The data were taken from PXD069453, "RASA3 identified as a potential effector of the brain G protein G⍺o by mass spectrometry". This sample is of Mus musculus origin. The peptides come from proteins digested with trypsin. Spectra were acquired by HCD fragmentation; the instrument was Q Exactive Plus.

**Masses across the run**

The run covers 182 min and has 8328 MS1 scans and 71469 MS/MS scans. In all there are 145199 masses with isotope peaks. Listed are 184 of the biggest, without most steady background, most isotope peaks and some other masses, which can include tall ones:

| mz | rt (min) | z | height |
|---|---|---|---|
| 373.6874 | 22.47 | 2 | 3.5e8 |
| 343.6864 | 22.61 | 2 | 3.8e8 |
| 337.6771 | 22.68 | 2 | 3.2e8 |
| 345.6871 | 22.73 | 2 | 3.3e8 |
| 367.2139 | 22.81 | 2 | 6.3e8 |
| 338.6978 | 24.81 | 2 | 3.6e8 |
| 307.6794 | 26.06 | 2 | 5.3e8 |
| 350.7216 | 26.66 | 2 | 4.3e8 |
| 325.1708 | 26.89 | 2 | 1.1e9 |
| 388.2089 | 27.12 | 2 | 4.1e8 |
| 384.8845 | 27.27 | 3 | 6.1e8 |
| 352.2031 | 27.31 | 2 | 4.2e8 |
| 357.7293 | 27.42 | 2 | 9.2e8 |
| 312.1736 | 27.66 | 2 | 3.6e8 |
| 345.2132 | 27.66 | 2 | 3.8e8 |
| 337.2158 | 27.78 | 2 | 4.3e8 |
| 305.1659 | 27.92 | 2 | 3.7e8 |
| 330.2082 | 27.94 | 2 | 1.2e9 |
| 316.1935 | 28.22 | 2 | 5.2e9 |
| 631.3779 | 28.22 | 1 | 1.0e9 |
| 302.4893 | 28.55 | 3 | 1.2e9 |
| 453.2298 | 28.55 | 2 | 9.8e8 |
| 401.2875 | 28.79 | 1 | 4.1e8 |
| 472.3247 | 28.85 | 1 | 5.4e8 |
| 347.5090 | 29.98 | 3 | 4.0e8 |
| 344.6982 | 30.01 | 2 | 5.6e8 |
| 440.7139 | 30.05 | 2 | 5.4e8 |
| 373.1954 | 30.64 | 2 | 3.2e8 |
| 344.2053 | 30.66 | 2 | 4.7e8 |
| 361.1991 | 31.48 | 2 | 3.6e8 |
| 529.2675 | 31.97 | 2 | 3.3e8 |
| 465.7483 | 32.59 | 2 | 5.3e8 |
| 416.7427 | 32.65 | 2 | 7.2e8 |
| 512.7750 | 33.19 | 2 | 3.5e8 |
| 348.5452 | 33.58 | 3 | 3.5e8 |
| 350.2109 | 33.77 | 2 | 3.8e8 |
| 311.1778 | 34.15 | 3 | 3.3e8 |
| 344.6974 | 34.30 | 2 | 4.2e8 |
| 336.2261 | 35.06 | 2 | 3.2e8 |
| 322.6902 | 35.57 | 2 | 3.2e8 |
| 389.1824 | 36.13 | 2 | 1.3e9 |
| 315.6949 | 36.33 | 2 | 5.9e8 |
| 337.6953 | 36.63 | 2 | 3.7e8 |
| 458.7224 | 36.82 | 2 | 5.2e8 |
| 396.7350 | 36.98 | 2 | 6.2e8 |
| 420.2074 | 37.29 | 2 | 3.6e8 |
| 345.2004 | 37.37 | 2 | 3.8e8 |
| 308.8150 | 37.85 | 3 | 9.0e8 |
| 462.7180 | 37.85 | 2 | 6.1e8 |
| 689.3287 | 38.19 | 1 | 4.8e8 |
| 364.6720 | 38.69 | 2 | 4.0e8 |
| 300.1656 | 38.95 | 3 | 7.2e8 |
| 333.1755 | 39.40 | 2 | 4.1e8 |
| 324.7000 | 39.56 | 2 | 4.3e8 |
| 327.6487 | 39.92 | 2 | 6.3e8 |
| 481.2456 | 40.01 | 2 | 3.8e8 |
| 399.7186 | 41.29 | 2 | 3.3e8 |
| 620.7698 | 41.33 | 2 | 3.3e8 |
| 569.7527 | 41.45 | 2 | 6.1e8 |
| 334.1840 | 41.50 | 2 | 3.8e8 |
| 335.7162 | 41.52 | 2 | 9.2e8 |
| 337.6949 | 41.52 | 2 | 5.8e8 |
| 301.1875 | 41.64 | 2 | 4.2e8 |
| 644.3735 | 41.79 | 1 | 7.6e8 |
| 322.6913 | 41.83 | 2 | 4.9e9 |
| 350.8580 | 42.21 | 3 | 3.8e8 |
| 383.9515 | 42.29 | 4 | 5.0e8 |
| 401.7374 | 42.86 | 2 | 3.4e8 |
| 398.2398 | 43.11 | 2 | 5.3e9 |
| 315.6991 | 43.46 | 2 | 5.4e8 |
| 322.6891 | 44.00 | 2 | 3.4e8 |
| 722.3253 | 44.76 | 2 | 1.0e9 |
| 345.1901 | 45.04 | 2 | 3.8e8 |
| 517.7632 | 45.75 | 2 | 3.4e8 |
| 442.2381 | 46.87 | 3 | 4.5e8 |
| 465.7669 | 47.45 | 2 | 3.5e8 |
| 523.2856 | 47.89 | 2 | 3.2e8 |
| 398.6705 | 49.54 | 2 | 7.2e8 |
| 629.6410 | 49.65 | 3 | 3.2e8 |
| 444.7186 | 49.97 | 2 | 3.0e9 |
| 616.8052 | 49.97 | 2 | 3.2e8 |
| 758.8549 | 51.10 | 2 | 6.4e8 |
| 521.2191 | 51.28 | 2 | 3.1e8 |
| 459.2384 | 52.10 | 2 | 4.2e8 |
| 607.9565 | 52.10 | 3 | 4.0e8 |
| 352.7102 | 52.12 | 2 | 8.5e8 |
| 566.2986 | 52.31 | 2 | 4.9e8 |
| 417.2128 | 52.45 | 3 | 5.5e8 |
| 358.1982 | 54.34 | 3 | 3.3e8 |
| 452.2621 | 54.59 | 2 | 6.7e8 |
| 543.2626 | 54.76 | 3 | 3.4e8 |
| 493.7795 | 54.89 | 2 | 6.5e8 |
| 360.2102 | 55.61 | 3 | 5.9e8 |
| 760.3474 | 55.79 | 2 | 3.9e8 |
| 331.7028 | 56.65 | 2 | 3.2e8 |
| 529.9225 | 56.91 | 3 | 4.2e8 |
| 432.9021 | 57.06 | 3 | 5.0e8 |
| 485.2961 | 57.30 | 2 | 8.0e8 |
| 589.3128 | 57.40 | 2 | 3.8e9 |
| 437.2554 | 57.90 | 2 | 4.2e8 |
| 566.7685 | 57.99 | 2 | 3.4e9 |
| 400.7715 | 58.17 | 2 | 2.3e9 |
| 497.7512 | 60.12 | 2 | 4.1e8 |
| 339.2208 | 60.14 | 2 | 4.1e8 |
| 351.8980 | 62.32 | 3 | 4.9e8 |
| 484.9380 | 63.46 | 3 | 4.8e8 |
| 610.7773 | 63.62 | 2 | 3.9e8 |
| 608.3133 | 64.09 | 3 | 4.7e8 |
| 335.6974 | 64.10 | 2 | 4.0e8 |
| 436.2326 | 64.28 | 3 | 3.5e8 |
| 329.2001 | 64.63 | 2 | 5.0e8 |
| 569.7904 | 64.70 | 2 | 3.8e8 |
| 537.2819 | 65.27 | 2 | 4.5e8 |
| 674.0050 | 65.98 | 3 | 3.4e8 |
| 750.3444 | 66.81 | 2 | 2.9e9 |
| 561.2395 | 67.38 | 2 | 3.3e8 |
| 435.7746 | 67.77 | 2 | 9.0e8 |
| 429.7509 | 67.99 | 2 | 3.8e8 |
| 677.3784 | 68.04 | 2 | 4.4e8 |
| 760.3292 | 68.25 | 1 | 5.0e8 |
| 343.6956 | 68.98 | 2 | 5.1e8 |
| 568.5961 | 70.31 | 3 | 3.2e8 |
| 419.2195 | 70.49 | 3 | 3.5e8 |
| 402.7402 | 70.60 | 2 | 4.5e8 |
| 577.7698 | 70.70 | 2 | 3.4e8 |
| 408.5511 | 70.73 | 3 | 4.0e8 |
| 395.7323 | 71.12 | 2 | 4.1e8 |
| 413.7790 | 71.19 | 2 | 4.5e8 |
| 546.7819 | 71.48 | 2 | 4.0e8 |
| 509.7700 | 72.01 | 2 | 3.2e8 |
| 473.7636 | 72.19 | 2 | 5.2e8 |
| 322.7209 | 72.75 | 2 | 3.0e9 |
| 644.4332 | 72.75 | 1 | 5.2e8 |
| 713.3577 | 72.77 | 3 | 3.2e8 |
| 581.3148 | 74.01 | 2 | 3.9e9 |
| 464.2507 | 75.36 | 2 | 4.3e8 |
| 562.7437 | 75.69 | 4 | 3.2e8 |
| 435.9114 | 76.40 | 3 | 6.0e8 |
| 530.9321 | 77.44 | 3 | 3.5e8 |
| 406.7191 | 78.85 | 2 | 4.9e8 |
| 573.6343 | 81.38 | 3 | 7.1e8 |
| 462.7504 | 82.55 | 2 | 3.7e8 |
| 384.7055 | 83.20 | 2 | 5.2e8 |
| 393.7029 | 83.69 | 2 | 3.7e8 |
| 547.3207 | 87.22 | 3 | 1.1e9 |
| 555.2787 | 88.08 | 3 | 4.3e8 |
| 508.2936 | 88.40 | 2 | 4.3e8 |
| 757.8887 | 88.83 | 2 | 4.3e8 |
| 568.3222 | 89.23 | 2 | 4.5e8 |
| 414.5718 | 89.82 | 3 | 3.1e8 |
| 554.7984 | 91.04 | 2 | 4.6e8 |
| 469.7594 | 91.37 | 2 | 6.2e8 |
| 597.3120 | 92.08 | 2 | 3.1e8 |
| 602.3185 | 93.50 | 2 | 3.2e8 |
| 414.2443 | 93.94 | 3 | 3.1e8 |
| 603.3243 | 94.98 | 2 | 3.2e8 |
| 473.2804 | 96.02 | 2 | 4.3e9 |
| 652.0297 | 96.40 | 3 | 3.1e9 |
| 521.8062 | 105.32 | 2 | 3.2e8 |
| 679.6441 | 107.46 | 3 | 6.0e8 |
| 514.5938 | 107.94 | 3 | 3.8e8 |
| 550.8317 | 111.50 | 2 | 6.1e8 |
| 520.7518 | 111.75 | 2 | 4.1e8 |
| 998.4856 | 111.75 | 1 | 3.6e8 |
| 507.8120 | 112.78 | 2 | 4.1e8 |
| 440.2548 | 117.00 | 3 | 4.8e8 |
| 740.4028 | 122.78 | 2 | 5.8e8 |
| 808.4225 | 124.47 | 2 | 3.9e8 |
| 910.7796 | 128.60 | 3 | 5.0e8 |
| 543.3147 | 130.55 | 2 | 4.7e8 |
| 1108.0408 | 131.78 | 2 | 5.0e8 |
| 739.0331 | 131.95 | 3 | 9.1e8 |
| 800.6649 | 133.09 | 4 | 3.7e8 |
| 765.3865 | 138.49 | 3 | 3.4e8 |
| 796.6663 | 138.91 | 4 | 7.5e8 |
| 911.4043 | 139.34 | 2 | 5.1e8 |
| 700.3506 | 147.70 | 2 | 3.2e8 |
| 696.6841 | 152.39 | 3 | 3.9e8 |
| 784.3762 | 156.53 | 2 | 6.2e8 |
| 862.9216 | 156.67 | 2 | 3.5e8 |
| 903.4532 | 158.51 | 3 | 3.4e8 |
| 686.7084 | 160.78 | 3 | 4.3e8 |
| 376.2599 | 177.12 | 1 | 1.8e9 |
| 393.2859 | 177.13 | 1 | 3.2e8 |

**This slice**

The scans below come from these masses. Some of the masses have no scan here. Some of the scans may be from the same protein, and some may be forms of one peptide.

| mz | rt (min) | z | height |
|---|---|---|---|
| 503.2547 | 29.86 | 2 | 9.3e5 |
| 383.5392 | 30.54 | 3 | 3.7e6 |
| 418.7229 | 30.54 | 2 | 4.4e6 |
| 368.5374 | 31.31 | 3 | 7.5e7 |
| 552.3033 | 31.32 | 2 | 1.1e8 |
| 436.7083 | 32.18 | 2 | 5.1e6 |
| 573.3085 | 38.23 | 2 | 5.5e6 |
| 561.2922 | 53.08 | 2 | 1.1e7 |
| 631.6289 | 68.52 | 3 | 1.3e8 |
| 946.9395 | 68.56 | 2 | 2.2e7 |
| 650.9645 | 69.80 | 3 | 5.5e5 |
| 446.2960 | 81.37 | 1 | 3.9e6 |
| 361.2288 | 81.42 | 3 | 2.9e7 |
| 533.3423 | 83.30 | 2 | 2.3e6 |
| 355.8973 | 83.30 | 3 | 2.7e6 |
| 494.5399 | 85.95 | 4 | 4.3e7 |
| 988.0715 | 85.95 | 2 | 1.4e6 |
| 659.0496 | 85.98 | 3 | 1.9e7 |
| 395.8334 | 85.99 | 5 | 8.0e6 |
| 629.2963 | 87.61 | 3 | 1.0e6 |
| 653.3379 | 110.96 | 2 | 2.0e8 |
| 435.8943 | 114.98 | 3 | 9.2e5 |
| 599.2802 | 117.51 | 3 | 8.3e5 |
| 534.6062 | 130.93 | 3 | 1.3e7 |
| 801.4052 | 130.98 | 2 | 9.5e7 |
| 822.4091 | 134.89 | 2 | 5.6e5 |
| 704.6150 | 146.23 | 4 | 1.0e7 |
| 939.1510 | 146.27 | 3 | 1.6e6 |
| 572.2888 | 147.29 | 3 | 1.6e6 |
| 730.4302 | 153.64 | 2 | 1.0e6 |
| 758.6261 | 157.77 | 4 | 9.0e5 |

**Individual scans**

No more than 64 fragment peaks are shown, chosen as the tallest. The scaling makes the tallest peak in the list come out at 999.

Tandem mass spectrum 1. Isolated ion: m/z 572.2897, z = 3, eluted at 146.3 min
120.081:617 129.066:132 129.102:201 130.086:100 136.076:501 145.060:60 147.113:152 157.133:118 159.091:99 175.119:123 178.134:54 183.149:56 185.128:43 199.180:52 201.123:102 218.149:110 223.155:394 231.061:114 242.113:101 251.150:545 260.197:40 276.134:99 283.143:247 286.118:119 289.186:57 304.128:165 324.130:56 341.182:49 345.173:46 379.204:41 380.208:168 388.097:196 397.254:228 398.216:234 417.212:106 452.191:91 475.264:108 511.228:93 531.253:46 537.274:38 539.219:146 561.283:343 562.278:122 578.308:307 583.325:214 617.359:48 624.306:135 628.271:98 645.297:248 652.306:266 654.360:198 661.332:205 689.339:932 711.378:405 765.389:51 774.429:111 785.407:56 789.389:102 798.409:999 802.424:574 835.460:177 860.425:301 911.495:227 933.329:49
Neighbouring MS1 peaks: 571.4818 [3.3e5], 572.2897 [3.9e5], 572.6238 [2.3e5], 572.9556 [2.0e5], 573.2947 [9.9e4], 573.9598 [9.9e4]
Identified fragments:
- y1, 147.11
- y2, 218.15
- y3, 289.19
- y4, 475.26
- y6, 661.33
- y7, 789.39
- y8, 860.43
- b2, 304.13
- b3, 417.21
- b4, 531.25
- b5, 645.30
- y1-H2O, 129.10
- y1-NH3, 130.09
- y2-NH3, 201.12
- b2-H2O, 286.12
- b5-NH3, 628.27
- a1, 129.07
- a2, 276.13
- imm(F), 120.08
- imm(W), 159.09
Interpretation: (ac)-NFINNPLAQADWAAK 0.80

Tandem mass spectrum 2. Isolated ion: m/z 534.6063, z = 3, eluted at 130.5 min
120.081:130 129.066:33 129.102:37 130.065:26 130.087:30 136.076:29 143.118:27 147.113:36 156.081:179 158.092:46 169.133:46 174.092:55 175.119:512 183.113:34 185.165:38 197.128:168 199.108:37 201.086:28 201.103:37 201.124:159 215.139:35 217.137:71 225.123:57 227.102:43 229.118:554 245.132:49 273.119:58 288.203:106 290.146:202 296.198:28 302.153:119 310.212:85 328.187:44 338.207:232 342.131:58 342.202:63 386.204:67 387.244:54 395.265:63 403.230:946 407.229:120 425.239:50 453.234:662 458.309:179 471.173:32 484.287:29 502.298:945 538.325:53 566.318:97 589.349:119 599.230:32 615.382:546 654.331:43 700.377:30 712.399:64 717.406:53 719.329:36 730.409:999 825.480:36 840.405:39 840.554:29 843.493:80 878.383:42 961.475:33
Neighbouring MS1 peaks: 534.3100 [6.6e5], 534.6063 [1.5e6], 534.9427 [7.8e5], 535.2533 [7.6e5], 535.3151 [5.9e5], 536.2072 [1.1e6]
Identified fragments:
- y1, 175.12
- y2, 288.20
- y4, 458.31
- y5, 589.35
- y6, 717.41
- y8, 961.48
- b2, 245.13
- b3, 302.15
- y1-NH3, 158.09
- y6-NH3, 700.38
- a2, 217.14
Interpretation: IMGIPEDEQMGLLR 0.90

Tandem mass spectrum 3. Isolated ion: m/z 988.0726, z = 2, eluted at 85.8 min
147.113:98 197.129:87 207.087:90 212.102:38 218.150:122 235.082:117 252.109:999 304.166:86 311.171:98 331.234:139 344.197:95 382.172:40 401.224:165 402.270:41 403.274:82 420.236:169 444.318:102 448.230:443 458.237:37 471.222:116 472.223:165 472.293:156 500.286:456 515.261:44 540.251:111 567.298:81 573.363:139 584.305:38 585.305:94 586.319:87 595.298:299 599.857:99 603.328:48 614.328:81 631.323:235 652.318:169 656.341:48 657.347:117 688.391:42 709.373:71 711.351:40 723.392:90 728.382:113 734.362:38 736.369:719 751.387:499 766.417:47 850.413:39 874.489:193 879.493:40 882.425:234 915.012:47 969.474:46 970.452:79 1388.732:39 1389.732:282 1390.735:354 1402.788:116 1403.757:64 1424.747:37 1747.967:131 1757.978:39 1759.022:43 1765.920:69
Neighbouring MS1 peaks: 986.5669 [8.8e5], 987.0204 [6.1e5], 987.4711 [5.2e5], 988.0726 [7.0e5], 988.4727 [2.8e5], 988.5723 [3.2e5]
Identified fragments:
- y1, 147.11
- y2, 218.15
- y3, 331.23
- y4, 444.32
- y5, 573.36
- y6, 688.39
- y12, 1424.75
- y15, 1747.97
- y15++, 874.49
- b12, 1402.79
- b13++, 766.42
- b15, 1757.98
- b15++, 879.49
- b16++, 915.01
- y10-H2O++, 603.33
Interpretation: VKPLLNSIRHEDELLAK 0.90

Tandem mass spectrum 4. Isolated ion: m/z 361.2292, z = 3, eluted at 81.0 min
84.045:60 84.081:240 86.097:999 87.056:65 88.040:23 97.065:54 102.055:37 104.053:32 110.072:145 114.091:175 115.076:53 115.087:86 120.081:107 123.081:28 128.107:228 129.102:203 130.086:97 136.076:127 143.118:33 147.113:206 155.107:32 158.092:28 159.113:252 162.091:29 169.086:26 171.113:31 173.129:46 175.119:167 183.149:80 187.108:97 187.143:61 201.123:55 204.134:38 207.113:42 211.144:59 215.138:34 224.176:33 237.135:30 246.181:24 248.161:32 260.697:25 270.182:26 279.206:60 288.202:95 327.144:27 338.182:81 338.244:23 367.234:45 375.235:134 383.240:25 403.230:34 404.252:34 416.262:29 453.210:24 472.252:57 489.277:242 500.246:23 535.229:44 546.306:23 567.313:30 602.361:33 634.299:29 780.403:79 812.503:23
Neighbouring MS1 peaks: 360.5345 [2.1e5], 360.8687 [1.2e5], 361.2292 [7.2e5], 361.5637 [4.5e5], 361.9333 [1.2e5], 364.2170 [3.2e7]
Identified fragments:
- y1, 175.12
- y2, 288.20
- y3, 375.24
- y4, 489.28
- y5, 602.36
- y7, 812.50
- b2, 270.18
- b3, 367.23
- y1-NH3, 158.09
- y4-NH3, 472.25
- a1, 114.09
- imm(K-NH3), 84.08
- imm(L/I), 86.10
- imm(N), 87.06
Interpretation: (ac)-VKPLLNSIR 0.85

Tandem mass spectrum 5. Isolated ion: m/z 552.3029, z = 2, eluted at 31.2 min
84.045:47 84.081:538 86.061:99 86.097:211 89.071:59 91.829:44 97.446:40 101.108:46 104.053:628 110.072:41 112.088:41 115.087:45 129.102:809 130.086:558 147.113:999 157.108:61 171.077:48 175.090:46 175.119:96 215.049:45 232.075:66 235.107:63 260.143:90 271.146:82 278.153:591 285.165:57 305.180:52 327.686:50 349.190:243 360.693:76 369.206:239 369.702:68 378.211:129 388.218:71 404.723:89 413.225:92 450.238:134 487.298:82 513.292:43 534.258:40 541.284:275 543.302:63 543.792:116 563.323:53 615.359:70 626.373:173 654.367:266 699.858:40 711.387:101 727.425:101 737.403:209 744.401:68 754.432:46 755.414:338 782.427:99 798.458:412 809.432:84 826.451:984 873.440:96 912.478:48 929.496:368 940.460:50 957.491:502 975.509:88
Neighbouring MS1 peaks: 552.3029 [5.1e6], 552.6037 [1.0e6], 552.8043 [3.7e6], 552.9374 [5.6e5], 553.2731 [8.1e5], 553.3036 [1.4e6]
Identified fragments:
- y1, 147.11
- y2, 278.15
- y3, 349.19
- y4, 450.24
- y5, 563.32
- b2, 285.17
- b3, 413.23
- b4, 541.28
- b4++, 271.15
- b5, 654.37
- b5++, 327.69
- b6, 755.41
- b6++, 378.21
- b7, 826.45
- b8, 957.49
- y1-H2O, 129.10
- y1-NH3, 130.09
- y2-H2O, 260.14
- b6-H2O, 737.40
- b6-H2O++, 369.21
- b7-NH3, 809.43
- b7-H2O++, 404.72
- b8-NH3, 940.46
- a4, 513.29
- a5, 626.37
- a6, 727.43
- a7, 798.46
- a8, 929.50
- parent-H2O++, 543.30
- parent-NH3++, 543.79
- imm(Q-NH3), 84.05
- imm(K-NH3), 84.08
- imm(L/I), 86.10
- imm(K), 101.11
- imm(M), 104.05
- imm(R-NH3), 112.09
Interpretation: RQQQLTAMK 0.99

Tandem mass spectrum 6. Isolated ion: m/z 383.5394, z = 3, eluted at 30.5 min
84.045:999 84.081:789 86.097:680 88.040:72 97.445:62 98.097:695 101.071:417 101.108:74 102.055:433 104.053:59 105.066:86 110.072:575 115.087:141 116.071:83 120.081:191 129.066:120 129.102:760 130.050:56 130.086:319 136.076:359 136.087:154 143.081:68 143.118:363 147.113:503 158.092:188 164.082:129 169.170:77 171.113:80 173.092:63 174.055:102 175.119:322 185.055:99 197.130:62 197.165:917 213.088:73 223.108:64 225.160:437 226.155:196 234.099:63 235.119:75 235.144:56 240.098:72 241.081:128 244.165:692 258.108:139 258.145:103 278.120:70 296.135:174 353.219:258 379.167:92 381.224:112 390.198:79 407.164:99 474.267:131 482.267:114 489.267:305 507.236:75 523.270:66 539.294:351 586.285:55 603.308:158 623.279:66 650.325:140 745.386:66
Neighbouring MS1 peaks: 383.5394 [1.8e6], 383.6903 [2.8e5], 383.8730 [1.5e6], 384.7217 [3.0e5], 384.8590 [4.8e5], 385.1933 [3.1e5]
Identified fragments:
- y1, 147.11
- y2, 244.17
- y3, 381.22
- y5, 539.29
- b2, 225.16
- b3, 353.22
- y1-H2O, 129.10
- y1-NH3, 130.09
- y2-H2O, 226.16
- a1, 98.10
- a2, 197.17
- GTH internal, 296.14
- imm(E-H2O), 84.05
- imm(K-NH3), 84.08
- imm(Q), 101.07
- imm(K), 101.11
- imm(E), 102.06
- imm(H), 110.07
Interpretation: (+26)-VVQEQGTHPK 0.85

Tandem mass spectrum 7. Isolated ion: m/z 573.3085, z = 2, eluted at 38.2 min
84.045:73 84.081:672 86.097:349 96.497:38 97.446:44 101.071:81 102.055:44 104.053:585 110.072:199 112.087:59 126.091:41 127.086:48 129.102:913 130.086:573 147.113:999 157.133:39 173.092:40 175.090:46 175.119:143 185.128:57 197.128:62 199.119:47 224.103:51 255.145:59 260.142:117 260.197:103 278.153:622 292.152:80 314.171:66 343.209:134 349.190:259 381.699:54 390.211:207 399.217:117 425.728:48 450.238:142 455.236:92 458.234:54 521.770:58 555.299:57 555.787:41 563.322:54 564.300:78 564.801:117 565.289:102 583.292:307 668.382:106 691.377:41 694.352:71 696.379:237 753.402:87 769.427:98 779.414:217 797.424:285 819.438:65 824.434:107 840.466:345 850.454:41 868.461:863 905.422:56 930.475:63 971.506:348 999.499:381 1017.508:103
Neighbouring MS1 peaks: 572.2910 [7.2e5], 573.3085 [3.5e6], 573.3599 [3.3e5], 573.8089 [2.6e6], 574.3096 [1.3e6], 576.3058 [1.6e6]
Relative to scan 5, the neutral mass is about 42.01 Da heavier. The peaks in common include that scan's y1, y2, y3, y4 and y5. Shifted by that mass, divided by the ion's charge: that scan's b3 to 455.24, b4 to 583.29, b4++ to 292.15, b5 to 696.38, b6 to 797.42.
Identified fragments:
- y1, 147.11
- y2, 278.15
- y3, 349.19
- y4, 450.24
- y5, 563.32
- y6, 691.38
- y7, 819.44
- b1, 199.12
- b3, 455.24
- b4, 583.29
- b4++, 292.15
- b5, 696.38
- b6, 797.42
- b6++, 399.22
- b7, 868.46
- b8, 999.50
- y1-H2O, 129.10
- y1-NH3, 130.09
- y2-H2O, 260.14
- y8-NH3, 930.48
- b6-H2O, 779.41
- b6-H2O++, 390.21
- b7-H2O, 850.45
- b7-H2O++, 425.73
- a4, 555.30
- a5, 668.38
- a6, 769.43
- a7, 840.47
- a8, 971.51
- parent-H2O++, 564.30
- TA internal, 173.09
- imm(Q-NH3), 84.05
- imm(K-NH3), 84.08
- imm(L/I), 86.10
- imm(Q), 101.07
- imm(M), 104.05
- imm(R-NH3), 112.09
Interpretation: (ac)-RQQQLTAMK 0.85

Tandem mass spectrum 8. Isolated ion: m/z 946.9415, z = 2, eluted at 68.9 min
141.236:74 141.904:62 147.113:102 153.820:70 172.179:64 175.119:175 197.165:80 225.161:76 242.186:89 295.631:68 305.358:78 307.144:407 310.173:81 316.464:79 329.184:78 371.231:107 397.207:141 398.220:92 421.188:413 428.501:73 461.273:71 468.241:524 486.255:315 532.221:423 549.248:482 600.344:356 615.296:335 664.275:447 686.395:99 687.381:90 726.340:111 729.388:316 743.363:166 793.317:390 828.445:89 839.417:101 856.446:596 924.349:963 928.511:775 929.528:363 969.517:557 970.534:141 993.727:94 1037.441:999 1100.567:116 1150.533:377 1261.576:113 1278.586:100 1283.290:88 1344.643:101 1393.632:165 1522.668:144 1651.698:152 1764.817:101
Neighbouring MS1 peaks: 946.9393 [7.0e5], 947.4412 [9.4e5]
Identified fragments:
- y1, 147.11
- y2, 307.14
- y3, 421.19
- y4, 549.25
- y5, 664.28
- y6, 793.32
- y7, 924.35
- y8, 1037.44
- y9, 1150.53
- y10, 1278.59
- y11, 1393.63
- y12, 1522.67
- y13, 1651.70
- b2, 242.19
- b3, 371.23
- b5, 615.30
- b6, 743.36
- b7, 856.45
- b8, 969.52
- b9, 1100.57
- b11, 1344.64
- y4-NH3, 532.22
- y10-NH3, 1261.58
- b2-NH3, 225.16
- b6-NH3, 726.34
- b7-NH3, 839.42
- a7, 828.45
Interpretation: KLEEDQIIMEDQNC(cam)K 0.99

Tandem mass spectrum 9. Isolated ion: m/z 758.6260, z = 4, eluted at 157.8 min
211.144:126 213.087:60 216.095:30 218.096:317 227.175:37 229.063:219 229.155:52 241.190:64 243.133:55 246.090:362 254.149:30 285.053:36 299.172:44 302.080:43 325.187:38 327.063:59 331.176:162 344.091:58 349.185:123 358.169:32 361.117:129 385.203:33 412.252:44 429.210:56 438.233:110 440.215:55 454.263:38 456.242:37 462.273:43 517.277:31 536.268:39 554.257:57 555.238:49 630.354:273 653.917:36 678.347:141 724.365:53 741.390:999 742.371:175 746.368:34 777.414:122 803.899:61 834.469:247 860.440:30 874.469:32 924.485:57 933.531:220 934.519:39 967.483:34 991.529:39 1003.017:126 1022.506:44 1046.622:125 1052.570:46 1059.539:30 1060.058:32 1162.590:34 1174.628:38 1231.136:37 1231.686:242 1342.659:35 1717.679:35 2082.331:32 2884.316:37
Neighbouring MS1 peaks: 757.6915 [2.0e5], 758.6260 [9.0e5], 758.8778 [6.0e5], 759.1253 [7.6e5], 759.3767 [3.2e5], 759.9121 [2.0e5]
Identified fragments:
- y2, 349.19
- y3, 462.27
- y5, 678.35
- y6, 777.41
- y7, 924.49
- y8, 1052.57
- y13++, 803.90
- y13+++, 536.27
- y14++, 860.44
- y17++, 1003.02
- y21++, 1231.14
- b2, 246.09
- b3, 361.12
- y2-H2O, 331.18
- b2-NH3, 229.06
- b3-NH3, 344.09
- a2, 218.10
- NIA internal, 299.17
- PLN internal, 325.19
- DPLN internal, 440.22
- PLNDN internal, 554.26
Interpretation: NMDPLNDNIATLLHQSSDKFVSELW(ox)K 0.40

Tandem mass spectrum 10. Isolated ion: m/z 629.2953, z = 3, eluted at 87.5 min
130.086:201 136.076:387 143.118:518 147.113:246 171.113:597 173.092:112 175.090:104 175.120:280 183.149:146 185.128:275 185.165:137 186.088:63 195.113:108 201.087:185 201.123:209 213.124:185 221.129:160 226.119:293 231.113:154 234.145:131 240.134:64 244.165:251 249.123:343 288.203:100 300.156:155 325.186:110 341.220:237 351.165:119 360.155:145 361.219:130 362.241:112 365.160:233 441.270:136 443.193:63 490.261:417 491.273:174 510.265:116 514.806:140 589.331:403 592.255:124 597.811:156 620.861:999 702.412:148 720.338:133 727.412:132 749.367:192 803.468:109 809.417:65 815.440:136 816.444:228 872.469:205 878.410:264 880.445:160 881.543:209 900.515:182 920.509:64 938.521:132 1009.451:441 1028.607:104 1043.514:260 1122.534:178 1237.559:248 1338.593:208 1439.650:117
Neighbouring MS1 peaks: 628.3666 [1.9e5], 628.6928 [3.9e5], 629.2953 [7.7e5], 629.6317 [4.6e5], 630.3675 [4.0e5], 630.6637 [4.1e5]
Identified fragments:
- y1, 147.11
- y2, 234.15
- y3, 362.24
- y6, 749.37
- y7, 878.41
- y8, 1009.45
- y9, 1122.53
- y10, 1237.56
- y12, 1439.65
- y12++, 720.34
- b2, 171.11
- b3, 300.16
- y1-NH3, 130.09
- a2, 143.12
Interpretation: VAEFTTN(deam)LMEEEEKSK 0.99

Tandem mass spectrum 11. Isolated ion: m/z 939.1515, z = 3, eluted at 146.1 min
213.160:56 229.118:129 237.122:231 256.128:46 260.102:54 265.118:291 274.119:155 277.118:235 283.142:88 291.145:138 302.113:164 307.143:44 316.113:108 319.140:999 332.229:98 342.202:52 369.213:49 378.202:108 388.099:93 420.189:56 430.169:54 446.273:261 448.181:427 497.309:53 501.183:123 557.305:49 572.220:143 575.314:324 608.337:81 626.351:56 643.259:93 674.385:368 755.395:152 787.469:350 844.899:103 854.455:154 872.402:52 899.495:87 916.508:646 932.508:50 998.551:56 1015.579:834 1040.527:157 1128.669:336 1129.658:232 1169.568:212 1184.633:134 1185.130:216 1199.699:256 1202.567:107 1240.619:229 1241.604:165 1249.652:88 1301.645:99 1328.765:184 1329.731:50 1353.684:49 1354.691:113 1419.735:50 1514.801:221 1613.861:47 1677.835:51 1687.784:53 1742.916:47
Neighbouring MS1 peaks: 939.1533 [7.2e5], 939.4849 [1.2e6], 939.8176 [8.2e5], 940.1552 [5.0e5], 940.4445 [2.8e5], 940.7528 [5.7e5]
Identified fragments:
- y3, 332.23
- y4, 446.27
- y5, 575.31
- y6, 674.39
- y7, 787.47
- y8, 916.51
- y9, 1015.58
- y10, 1128.67
- y11, 1199.70
- y14, 1514.80
- y15, 1613.86
- y16, 1742.92
- y22++, 1184.63
- b3, 319.14
- b4, 448.18
- b11, 1202.57
- b12, 1301.65
- b16, 1687.78
- y5-H2O, 557.31
- y8-NH3, 899.50
- y9-NH3, 998.55
- b3-NH3, 302.11
- b4-H2O, 430.17
- a3, 291.15
- a4, 420.19
- IV internal, 213.16
- EV internal, 229.12
- PAS internal, 256.13
- FE internal, 277.12
- GEE internal, 316.11
- IVE internal, 342.20
- PASL internal, 369.21
- PASLK internal, 497.31
- PASLKE internal, 626.35
- y22++ iso1, 1185.13
Interpretation: NGFEPASLKEEVGEEAIVELVENGKK 0.99

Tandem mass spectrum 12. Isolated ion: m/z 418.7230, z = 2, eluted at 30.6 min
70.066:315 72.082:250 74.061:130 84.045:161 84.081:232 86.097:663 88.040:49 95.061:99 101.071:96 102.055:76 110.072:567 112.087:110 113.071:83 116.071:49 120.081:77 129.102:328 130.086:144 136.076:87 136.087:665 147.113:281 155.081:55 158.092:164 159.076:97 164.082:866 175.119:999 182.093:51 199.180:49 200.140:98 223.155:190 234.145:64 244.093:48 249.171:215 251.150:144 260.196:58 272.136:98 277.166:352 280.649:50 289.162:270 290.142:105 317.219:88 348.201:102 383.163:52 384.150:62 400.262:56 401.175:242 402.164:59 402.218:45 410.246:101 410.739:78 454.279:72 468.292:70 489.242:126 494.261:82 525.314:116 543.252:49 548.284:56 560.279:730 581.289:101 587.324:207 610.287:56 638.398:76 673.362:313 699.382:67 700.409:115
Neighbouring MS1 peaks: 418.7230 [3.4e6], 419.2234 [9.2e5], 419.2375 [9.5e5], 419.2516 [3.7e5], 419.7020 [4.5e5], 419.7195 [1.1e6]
Identified fragments:
- y1, 175.12
- y2, 289.16
- y4, 489.24
- y5, 560.28
- y6, 673.36
- b1, 164.08
- b2, 277.17
- b3, 348.20
- b5, 548.28
- y1-NH3, 158.09
- y2-NH3, 272.14
- y3-NH3, 401.18
- y5-NH3, 543.25
- a1, 136.09
- a2, 249.17
- EN internal, 244.09
- imm(E-H2O), 84.05
- imm(L/I), 86.10
- imm(E), 102.06
- imm(H), 110.07
- imm(R-NH3), 112.09
Interpretation: (+26)-HLAAENR 0.85

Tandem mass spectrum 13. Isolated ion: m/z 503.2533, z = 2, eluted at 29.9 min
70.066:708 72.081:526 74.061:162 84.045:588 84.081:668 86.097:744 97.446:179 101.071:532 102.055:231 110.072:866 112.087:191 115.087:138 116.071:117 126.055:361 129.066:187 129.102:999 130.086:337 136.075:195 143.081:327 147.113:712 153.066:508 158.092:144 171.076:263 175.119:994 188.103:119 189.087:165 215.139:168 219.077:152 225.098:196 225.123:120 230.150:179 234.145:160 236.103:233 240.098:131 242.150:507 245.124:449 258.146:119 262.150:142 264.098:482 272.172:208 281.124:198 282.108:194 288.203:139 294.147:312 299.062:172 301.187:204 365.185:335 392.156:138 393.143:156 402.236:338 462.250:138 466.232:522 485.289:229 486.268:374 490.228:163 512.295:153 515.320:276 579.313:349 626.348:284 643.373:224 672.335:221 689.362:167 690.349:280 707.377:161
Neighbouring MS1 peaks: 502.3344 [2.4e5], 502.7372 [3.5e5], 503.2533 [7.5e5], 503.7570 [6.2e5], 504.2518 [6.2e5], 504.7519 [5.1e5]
Identified fragments:
- y1, 147.11
- y2, 294.15
- y3, 365.19
- y4, 466.23
- y5, 579.31
- y6, 707.38
- b1, 171.08
- y1-H2O, 129.10
- y1-NH3, 130.09
- y2-CH4SO, 230.15
- y3-CH4SO, 301.19
- y4-CH4SO, 402.24
- y5-CH4SO, 515.32
- y6-CH4SO, 643.37
- y6-H2O, 689.36
- y6-NH3, 690.35
- b2-H2O, 281.12
- b2-NH3, 282.11
- a1, 143.08
- imm(T), 74.06
- imm(Q-NH3), 84.05
- imm(K-NH3), 84.08
- imm(L/I), 86.10
- imm(Q), 101.07
Interpretation: (ac)-QQQLTAM(ox)K 0.85

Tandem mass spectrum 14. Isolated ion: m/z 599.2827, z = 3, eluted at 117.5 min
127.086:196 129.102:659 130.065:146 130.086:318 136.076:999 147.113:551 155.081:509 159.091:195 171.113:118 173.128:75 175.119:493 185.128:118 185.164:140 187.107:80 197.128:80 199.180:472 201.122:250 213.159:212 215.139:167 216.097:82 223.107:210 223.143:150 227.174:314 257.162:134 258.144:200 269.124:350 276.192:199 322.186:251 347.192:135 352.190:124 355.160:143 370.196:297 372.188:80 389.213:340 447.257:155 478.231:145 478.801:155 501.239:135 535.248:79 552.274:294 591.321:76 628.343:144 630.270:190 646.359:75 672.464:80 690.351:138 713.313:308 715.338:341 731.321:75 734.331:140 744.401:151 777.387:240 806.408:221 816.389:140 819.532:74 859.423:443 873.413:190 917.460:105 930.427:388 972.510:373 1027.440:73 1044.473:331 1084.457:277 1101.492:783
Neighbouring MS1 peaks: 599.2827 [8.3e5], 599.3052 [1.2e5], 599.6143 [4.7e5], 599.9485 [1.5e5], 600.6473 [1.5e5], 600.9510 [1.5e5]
Identified fragments:
- y1, 147.11
- y3, 347.19
- y4, 478.23
- y5, 591.32
- y7, 806.41
- b3, 370.20
- b4, 501.24
- b5, 630.27
- b6, 731.32
- y1-H2O, 129.10
- y1-NH3, 130.09
- y2-H2O, 258.14
- b2-H2O, 223.14
- b3-H2O, 352.19
- b6-H2O, 713.31
- a2, 213.16
Interpretation: (+26)-LTEMETMQSQLMAEK 0.80

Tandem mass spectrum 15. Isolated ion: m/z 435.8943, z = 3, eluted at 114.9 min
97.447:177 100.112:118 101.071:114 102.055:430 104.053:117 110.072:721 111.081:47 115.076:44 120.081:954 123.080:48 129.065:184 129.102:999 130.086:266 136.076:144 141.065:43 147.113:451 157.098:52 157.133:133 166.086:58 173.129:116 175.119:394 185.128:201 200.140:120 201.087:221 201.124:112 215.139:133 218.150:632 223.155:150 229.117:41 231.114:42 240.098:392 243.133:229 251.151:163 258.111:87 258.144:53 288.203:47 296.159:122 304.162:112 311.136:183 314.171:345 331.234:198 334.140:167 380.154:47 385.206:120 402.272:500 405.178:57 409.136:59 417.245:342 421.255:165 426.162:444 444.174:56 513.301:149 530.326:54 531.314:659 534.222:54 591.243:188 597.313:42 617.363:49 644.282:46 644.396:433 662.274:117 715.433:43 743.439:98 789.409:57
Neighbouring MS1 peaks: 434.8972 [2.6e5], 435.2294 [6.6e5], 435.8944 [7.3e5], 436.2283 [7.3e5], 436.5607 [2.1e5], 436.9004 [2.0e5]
Identified fragments:
- y1, 147.11
- y2, 218.15
- y3, 331.23
- y4, 402.27
- y5, 531.31
- y6, 644.40
- y7, 715.43
- b2, 258.11
- b4, 444.17
- b5, 591.24
- b6, 662.27
- y1-H2O, 129.10
- y1-NH3, 130.09
- y2-H2O, 200.14
- y2-NH3, 201.12
- y5-H2O, 513.30
- b2-H2O, 240.10
- b3-H2O, 311.14
- b4-H2O, 426.16
- a1, 102.06
- AI-CO internal, 157.13
- AI internal, 185.13
- EA internal, 201.09
- IE-CO internal, 215.14
- IE internal, 243.13
- AIE-H2O internal, 296.16
- AIE internal, 314.17
- ADF internal, 334.14
- AIEA internal, 385.21
- ADFA internal, 405.18
- imm(Q), 101.07
- imm(F), 120.08
Interpretation: EQADFAIEALAK 0.50 / EQADFALEALAK 0.50

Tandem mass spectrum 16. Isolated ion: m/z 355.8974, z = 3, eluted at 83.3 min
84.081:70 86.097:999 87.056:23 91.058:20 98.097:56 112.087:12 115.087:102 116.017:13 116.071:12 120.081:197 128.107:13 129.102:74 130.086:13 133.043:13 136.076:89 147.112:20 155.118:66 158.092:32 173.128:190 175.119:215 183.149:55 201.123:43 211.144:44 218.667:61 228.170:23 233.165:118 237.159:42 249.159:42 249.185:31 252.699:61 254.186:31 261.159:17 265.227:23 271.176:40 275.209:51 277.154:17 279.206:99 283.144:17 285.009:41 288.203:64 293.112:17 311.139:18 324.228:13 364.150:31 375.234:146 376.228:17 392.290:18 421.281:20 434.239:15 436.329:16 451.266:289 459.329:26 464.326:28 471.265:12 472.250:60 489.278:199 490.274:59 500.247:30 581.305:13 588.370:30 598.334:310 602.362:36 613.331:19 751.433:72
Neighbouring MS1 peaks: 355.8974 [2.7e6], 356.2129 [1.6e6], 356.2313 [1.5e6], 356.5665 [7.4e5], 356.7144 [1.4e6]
Against scan 4, the neutral mass is about 16.00 Da lighter. The peaks in common include that scan's y1, y2, y3, y4 and y5. Moved by the same mass: that scan's b2 to 254.19.
Identified fragments:
- y1, 175.12
- y2, 288.20
- y3, 375.23
- y4, 489.28
- y5, 602.36
- b2, 254.19
- b4, 464.33
- y1-NH3, 158.09
- y2-NH3, 271.18
- y4-H2O, 471.27
- y4-NH3, 472.25
- b2-NH3, 237.16
- a1, 98.10
- a4, 436.33
- SI-CO internal, 173.13
- PL-CO internal, 183.15
- SI internal, 201.12
- PL internal, 211.14
- PLL internal, 324.23
- imm(K-NH3), 84.08
- imm(L/I), 86.10
- imm(N), 87.06
- imm(R-NH3), 112.09
Interpretation: (+26)-VKPLLNSIR 0.85

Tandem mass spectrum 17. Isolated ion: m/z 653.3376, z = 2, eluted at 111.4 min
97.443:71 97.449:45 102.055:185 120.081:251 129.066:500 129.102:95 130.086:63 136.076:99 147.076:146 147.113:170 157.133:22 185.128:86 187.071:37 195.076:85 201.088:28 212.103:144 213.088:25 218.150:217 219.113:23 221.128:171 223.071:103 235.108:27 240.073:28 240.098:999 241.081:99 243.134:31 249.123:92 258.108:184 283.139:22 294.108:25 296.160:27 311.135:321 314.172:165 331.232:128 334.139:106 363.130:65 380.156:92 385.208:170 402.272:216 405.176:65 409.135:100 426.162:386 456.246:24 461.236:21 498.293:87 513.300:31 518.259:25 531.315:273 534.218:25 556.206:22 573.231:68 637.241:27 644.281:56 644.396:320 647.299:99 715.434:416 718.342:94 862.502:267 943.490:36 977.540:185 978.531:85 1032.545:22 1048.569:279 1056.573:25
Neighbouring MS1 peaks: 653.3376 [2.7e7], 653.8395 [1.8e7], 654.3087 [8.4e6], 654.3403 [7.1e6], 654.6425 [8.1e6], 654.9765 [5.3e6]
Identified fragments:
- y1, 147.11
- y2, 218.15
- y3, 331.23
- y4, 402.27
- y5, 531.32
- y6, 644.40
- y7, 715.43
- y8, 862.50
- y9, 977.54
- y10, 1048.57
- b2, 258.11
- y1-H2O, 129.10
- y1-NH3, 130.09
- y5-H2O, 513.30
- b2-H2O, 240.10
- b2-NH3, 241.08
- b3-H2O, 311.14
- b4-H2O, 426.16
- b5-H2O, 573.23
- a1, 102.06
- AI-CO internal, 157.13
- AI internal, 185.13
- AD internal, 187.07
- EA internal, 201.09
- FA internal, 219.11
- IE internal, 243.13
- AIE-H2O internal, 296.16
- AIE internal, 314.17
- ADF internal, 334.14
- AIEA internal, 385.21
- ADFA internal, 405.18
- FAIE internal, 461.24
- imm(F), 120.08
Interpretation: EQADFAIEALAK 0.50 / EQADFALEALAK 0.50

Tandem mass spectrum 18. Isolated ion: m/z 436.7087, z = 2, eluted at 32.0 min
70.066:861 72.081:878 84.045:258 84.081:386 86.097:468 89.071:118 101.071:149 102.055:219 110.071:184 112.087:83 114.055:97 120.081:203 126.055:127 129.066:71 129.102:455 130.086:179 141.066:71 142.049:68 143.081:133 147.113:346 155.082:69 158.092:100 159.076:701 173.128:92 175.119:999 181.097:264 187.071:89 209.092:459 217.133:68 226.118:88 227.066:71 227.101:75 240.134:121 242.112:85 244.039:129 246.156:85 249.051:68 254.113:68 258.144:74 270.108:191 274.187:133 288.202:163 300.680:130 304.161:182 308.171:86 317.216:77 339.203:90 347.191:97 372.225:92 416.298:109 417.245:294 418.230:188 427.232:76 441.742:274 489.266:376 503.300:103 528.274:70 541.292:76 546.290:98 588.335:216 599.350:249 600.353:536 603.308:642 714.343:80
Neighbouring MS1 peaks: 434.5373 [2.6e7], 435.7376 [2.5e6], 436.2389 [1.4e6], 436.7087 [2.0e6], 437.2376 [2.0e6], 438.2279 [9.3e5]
Identified fragments:
- y1, 175.12
- y2, 304.16
- y3, 417.25
- y4, 546.29
- y5, 603.31
- b1, 142.05
- b2, 270.11
- y1-NH3, 158.09
- y4-H2O, 528.27
- y6-NH3, 714.34
- a1, 114.06
- a2, 242.11
- imm(E-H2O), 84.05
- imm(L/I), 86.10
- imm(Q), 101.07
- imm(E), 102.06
- imm(R-NH3), 112.09
Interpretation: (+26)-DQGELER 0.90

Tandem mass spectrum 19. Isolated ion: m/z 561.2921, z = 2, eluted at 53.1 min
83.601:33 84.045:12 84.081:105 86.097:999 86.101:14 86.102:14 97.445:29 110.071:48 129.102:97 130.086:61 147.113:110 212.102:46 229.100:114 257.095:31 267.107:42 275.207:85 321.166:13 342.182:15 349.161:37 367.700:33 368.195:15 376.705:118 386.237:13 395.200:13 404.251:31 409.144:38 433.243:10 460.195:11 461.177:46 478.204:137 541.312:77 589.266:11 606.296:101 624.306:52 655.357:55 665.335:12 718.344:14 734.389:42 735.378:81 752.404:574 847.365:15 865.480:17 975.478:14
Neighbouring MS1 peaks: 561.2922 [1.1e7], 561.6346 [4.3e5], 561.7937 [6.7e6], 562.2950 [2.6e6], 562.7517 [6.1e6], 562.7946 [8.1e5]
Identified fragments:
- y1, 147.11
- y2, 275.21
- y3, 404.25
- y4, 541.31
- y5, 655.36
- y6, 752.40
- y6++, 376.71
- y7, 865.48
- y7++, 433.24
- b2, 257.10
- b6, 718.34
- b7, 847.37
- b8, 975.48
- y1-H2O, 129.10
- y1-NH3, 130.09
- y3-H2O, 386.24
- y6-H2O, 734.39
- y6-NH3, 735.38
- y6-H2O++, 367.70
- y6-NH3++, 368.20
- a2, 229.10
- a3, 342.18
- PN internal, 212.10
- HE internal, 267.11
- PNH internal, 349.16
- HEK internal, 395.20
- PNHE internal, 478.20
- PNHEK internal, 606.30
- imm(E-H2O), 84.05
- imm(K-NH3), 84.08
- imm(L/I), 86.10
- imm(H), 110.07
Interpretation: C(pyrocam)IIPNHEKK 0.75

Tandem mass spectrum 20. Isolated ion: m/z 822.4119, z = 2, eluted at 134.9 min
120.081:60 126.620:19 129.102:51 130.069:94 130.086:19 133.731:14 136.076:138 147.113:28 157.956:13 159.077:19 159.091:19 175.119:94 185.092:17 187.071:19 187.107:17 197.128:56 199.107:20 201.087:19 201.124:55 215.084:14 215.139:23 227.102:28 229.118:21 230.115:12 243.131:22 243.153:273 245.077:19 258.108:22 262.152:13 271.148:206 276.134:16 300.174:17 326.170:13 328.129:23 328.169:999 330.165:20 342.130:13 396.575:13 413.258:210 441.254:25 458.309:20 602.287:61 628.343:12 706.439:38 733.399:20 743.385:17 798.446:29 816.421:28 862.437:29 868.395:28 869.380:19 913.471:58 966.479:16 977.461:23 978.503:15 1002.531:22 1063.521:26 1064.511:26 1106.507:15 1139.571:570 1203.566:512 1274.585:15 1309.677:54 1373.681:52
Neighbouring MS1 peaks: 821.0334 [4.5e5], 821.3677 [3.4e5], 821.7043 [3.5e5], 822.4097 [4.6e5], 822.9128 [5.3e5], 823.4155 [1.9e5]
Identified fragments:
- y1, 175.12
- y4, 458.31
- y6, 733.40
- y7, 862.44
- y8, 977.46
- y9, 1106.51
- y10, 1203.57
- y10++, 602.29
- y12, 1373.68
- b2, 271.15
- b3, 328.17
- b4, 441.25
- y7-CH4SO, 798.45
- y8-CH4SO, 913.47
- y10-CH4SO, 1139.57
- y12-CH4SO, 1309.68
- a2, 243.15
- a3, 300.17
- a4, 413.26
- PE-CO internal, 199.11
- PE internal, 227.10
- EQ-CO internal, 230.12
- ED internal, 245.08
- EQ internal, 258.11
- PED internal, 342.13
Interpretation: (+26)-IMGIPEDEQM(ox)GLLR 0.85

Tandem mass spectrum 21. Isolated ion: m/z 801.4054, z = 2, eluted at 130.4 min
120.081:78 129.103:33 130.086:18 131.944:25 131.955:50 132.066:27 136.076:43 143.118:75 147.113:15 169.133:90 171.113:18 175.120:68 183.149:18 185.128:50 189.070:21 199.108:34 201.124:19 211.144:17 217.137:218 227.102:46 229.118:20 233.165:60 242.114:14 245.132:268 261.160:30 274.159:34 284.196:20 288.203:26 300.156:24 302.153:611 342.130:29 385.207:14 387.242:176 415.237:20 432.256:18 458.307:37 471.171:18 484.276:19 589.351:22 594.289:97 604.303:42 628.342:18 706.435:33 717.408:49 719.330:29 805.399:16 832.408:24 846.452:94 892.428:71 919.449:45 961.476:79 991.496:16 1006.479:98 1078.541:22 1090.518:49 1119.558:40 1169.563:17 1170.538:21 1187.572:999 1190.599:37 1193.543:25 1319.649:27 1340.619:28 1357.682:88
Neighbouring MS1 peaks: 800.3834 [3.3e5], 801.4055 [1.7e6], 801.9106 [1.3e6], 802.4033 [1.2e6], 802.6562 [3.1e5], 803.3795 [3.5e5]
Same neutral mass as scan 2, in a different charge state and at about the same time. Recurring here: scan 2's b2, b3, y1, y2, y4, y5, y6 and y8.
Identified fragments:
- y1, 175.12
- y2, 288.20
- y4, 458.31
- y5, 589.35
- y6, 717.41
- y7, 846.45
- y8, 961.48
- y9, 1090.52
- y10, 1187.57
- y10++, 594.29
- y12, 1357.68
- b2, 245.13
- b3, 302.15
- b4, 415.24
- y10-H2O, 1169.56
- y10-NH3, 1170.54
- a2, 217.14
- a3, 274.16
- a4, 387.24
- GI-CO internal, 143.12
- GI internal, 171.11
- IP-CO internal, 183.15
- MG internal, 189.07
- PE-CO internal, 199.11
- IP internal, 211.14
- PE internal, 227.10
- GLL internal, 284.20
- PED internal, 342.13
- PEDE internal, 471.17
Interpretation: IMGIPEDEQMGLLR 0.99

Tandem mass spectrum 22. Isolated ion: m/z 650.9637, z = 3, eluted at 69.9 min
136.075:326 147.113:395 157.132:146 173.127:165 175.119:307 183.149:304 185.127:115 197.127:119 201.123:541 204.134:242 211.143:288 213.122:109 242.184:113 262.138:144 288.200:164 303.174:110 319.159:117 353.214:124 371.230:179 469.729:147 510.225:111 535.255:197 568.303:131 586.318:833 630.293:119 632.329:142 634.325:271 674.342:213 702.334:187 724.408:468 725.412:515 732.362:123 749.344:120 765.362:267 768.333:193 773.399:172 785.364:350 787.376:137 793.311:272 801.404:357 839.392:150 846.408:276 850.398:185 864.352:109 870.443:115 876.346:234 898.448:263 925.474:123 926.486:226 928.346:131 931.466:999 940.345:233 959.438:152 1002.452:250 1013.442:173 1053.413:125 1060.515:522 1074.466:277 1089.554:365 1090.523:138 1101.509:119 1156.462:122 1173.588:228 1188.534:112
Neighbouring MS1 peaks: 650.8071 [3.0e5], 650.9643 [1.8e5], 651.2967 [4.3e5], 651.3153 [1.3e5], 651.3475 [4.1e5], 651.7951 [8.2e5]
Identified fragments: no assignments
Interpretation: unknown

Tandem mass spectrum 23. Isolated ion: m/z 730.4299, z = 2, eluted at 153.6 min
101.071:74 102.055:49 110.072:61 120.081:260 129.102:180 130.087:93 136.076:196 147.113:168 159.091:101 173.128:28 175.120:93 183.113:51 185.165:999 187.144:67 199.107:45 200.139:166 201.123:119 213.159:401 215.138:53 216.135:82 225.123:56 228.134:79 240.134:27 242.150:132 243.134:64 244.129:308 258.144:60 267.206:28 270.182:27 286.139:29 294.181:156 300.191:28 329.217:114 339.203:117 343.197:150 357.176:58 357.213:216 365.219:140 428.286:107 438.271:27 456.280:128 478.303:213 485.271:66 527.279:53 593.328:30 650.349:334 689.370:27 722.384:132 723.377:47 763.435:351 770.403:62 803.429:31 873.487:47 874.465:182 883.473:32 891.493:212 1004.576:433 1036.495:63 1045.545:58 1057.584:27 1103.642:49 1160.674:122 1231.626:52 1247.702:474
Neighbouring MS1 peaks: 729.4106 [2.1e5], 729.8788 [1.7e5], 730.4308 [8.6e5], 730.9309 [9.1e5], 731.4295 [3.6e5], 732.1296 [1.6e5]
Identified fragments:
- y1, 147.11
- y2, 294.18
- y3, 365.22
- y4, 478.30
- y5, 593.33
- y6, 650.35
- y7, 763.44
- y8, 891.49
- y9, 1004.58
- y10, 1103.64
- y11, 1160.67
- y12, 1247.70
- b2, 213.16
- b3, 300.19
- b4, 357.21
- b5, 456.28
- y1-H2O, 129.10
- y1-NH3, 130.09
- y8-NH3, 874.47
- b4-H2O, 339.20
- b5-H2O, 438.27
- a2, 185.17
- a4, 329.22
- a5, 428.29
- IS-CO internal, 173.13
- IS-H2O internal, 183.11
- IS internal, 201.12
- ISG-H2O internal, 240.13
- LQ internal, 242.15
- SGV internal, 244.13
- ISG internal, 258.14
- GVL internal, 270.18
- LGN(deam) internal, 286.14
- GN(deam)IA internal, 357.18
- imm(Q), 101.07
- imm(F), 120.08
Interpretation: VISGVLQLGN(deam)IAFK 0.99

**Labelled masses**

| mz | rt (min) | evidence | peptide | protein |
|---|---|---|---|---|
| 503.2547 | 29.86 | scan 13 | (ac)-QQQLTAM(ox)K | Myh9 (or a close relative) |
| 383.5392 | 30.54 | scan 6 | (+26)-VVQEQGTHPK | Myh9 |
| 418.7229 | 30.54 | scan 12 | (+26)-HLAAENR | Myh9 |
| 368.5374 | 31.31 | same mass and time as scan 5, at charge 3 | RQQQLTAMK | Myh9 (or a close relative) |
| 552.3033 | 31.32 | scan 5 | RQQQLTAMK | Myh9 (or a close relative) |
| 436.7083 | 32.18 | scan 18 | (+26)-DQGELER | Myh9 |
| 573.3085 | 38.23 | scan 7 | (ac)-RQQQLTAMK | Myh9 (or a close relative) |
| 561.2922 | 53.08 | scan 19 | C(pyrocam)IIPNHEKK (uncertain) | Myh9, if the peptide is right |
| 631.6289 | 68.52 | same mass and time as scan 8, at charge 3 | KLEEDQIIMEDQNC(cam)K | Myh9 |
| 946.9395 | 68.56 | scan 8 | KLEEDQIIMEDQNC(cam)K | Myh9 |
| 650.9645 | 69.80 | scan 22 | no label | - |
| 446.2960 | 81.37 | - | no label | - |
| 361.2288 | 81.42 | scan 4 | (ac)-VKPLLNSIR | Myh9 |
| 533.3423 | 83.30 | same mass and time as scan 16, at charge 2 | (+26)-VKPLLNSIR | Myh9 |
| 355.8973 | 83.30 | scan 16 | (+26)-VKPLLNSIR | Myh9 |
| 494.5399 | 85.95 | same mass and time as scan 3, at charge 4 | VKPLLNSIRHEDELLAK | Myh9 |
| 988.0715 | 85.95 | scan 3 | VKPLLNSIRHEDELLAK | Myh9 |
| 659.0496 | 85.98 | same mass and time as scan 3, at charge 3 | VKPLLNSIRHEDELLAK | Myh9 |
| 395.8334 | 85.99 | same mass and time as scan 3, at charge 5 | VKPLLNSIRHEDELLAK | Myh9 |
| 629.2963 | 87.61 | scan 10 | VAEFTTN(deam)LMEEEEKSK | Myh9 |
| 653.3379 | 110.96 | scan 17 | EQADFAIEALAK (I or L uncertain) | Myh9 (or a close relative) |
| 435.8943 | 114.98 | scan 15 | EQADFAIEALAK (I or L uncertain) | Myh9 (or a close relative) |
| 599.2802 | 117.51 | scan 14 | (+26)-LTEMETMQSQLMAEK (uncertain) | Myh9, if the peptide is right |
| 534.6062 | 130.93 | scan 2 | IMGIPEDEQMGLLR | Myh9 |
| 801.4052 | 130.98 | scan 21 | IMGIPEDEQMGLLR | Myh9 |
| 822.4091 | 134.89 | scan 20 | (+26)-IMGIPEDEQM(ox)GLLR | Myh9 |
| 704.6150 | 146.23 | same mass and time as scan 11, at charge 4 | NGFEPASLKEEVGEEAIVELVENGKK | Myh9 |
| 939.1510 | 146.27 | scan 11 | NGFEPASLKEEVGEEAIVELVENGKK | Myh9 |
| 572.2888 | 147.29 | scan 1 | (ac)-NFINNPLAQADWAAK (uncertain) | Myh9, if the peptide is right |
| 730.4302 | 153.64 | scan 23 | VISGVLQLGN(deam)IAFK | Myh9 |
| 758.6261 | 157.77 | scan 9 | NMDPLNDNIATLLHQSSDKFVSELW(ox)K (only a guess) | Myh9, if the peptide is right |

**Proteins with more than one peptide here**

- Scans 2, 3, 4, 5, 6, 7, 8, 10, 11, 12, 13, 15, 16, 17, 18, 20, 21 and 23: 13 peptides of Myosin-9 (Myh9, Q8VDD5). These scans cover residues 39-64, 203-209, 328-355, 408-419, 546-555, 802-810, 834-850, 861-867, 975-989 and 1001-1016 of its 1960 residues. 3 of the peptides could also come from a close relative. Scans 1, 9, 14 and 19 may belong here too.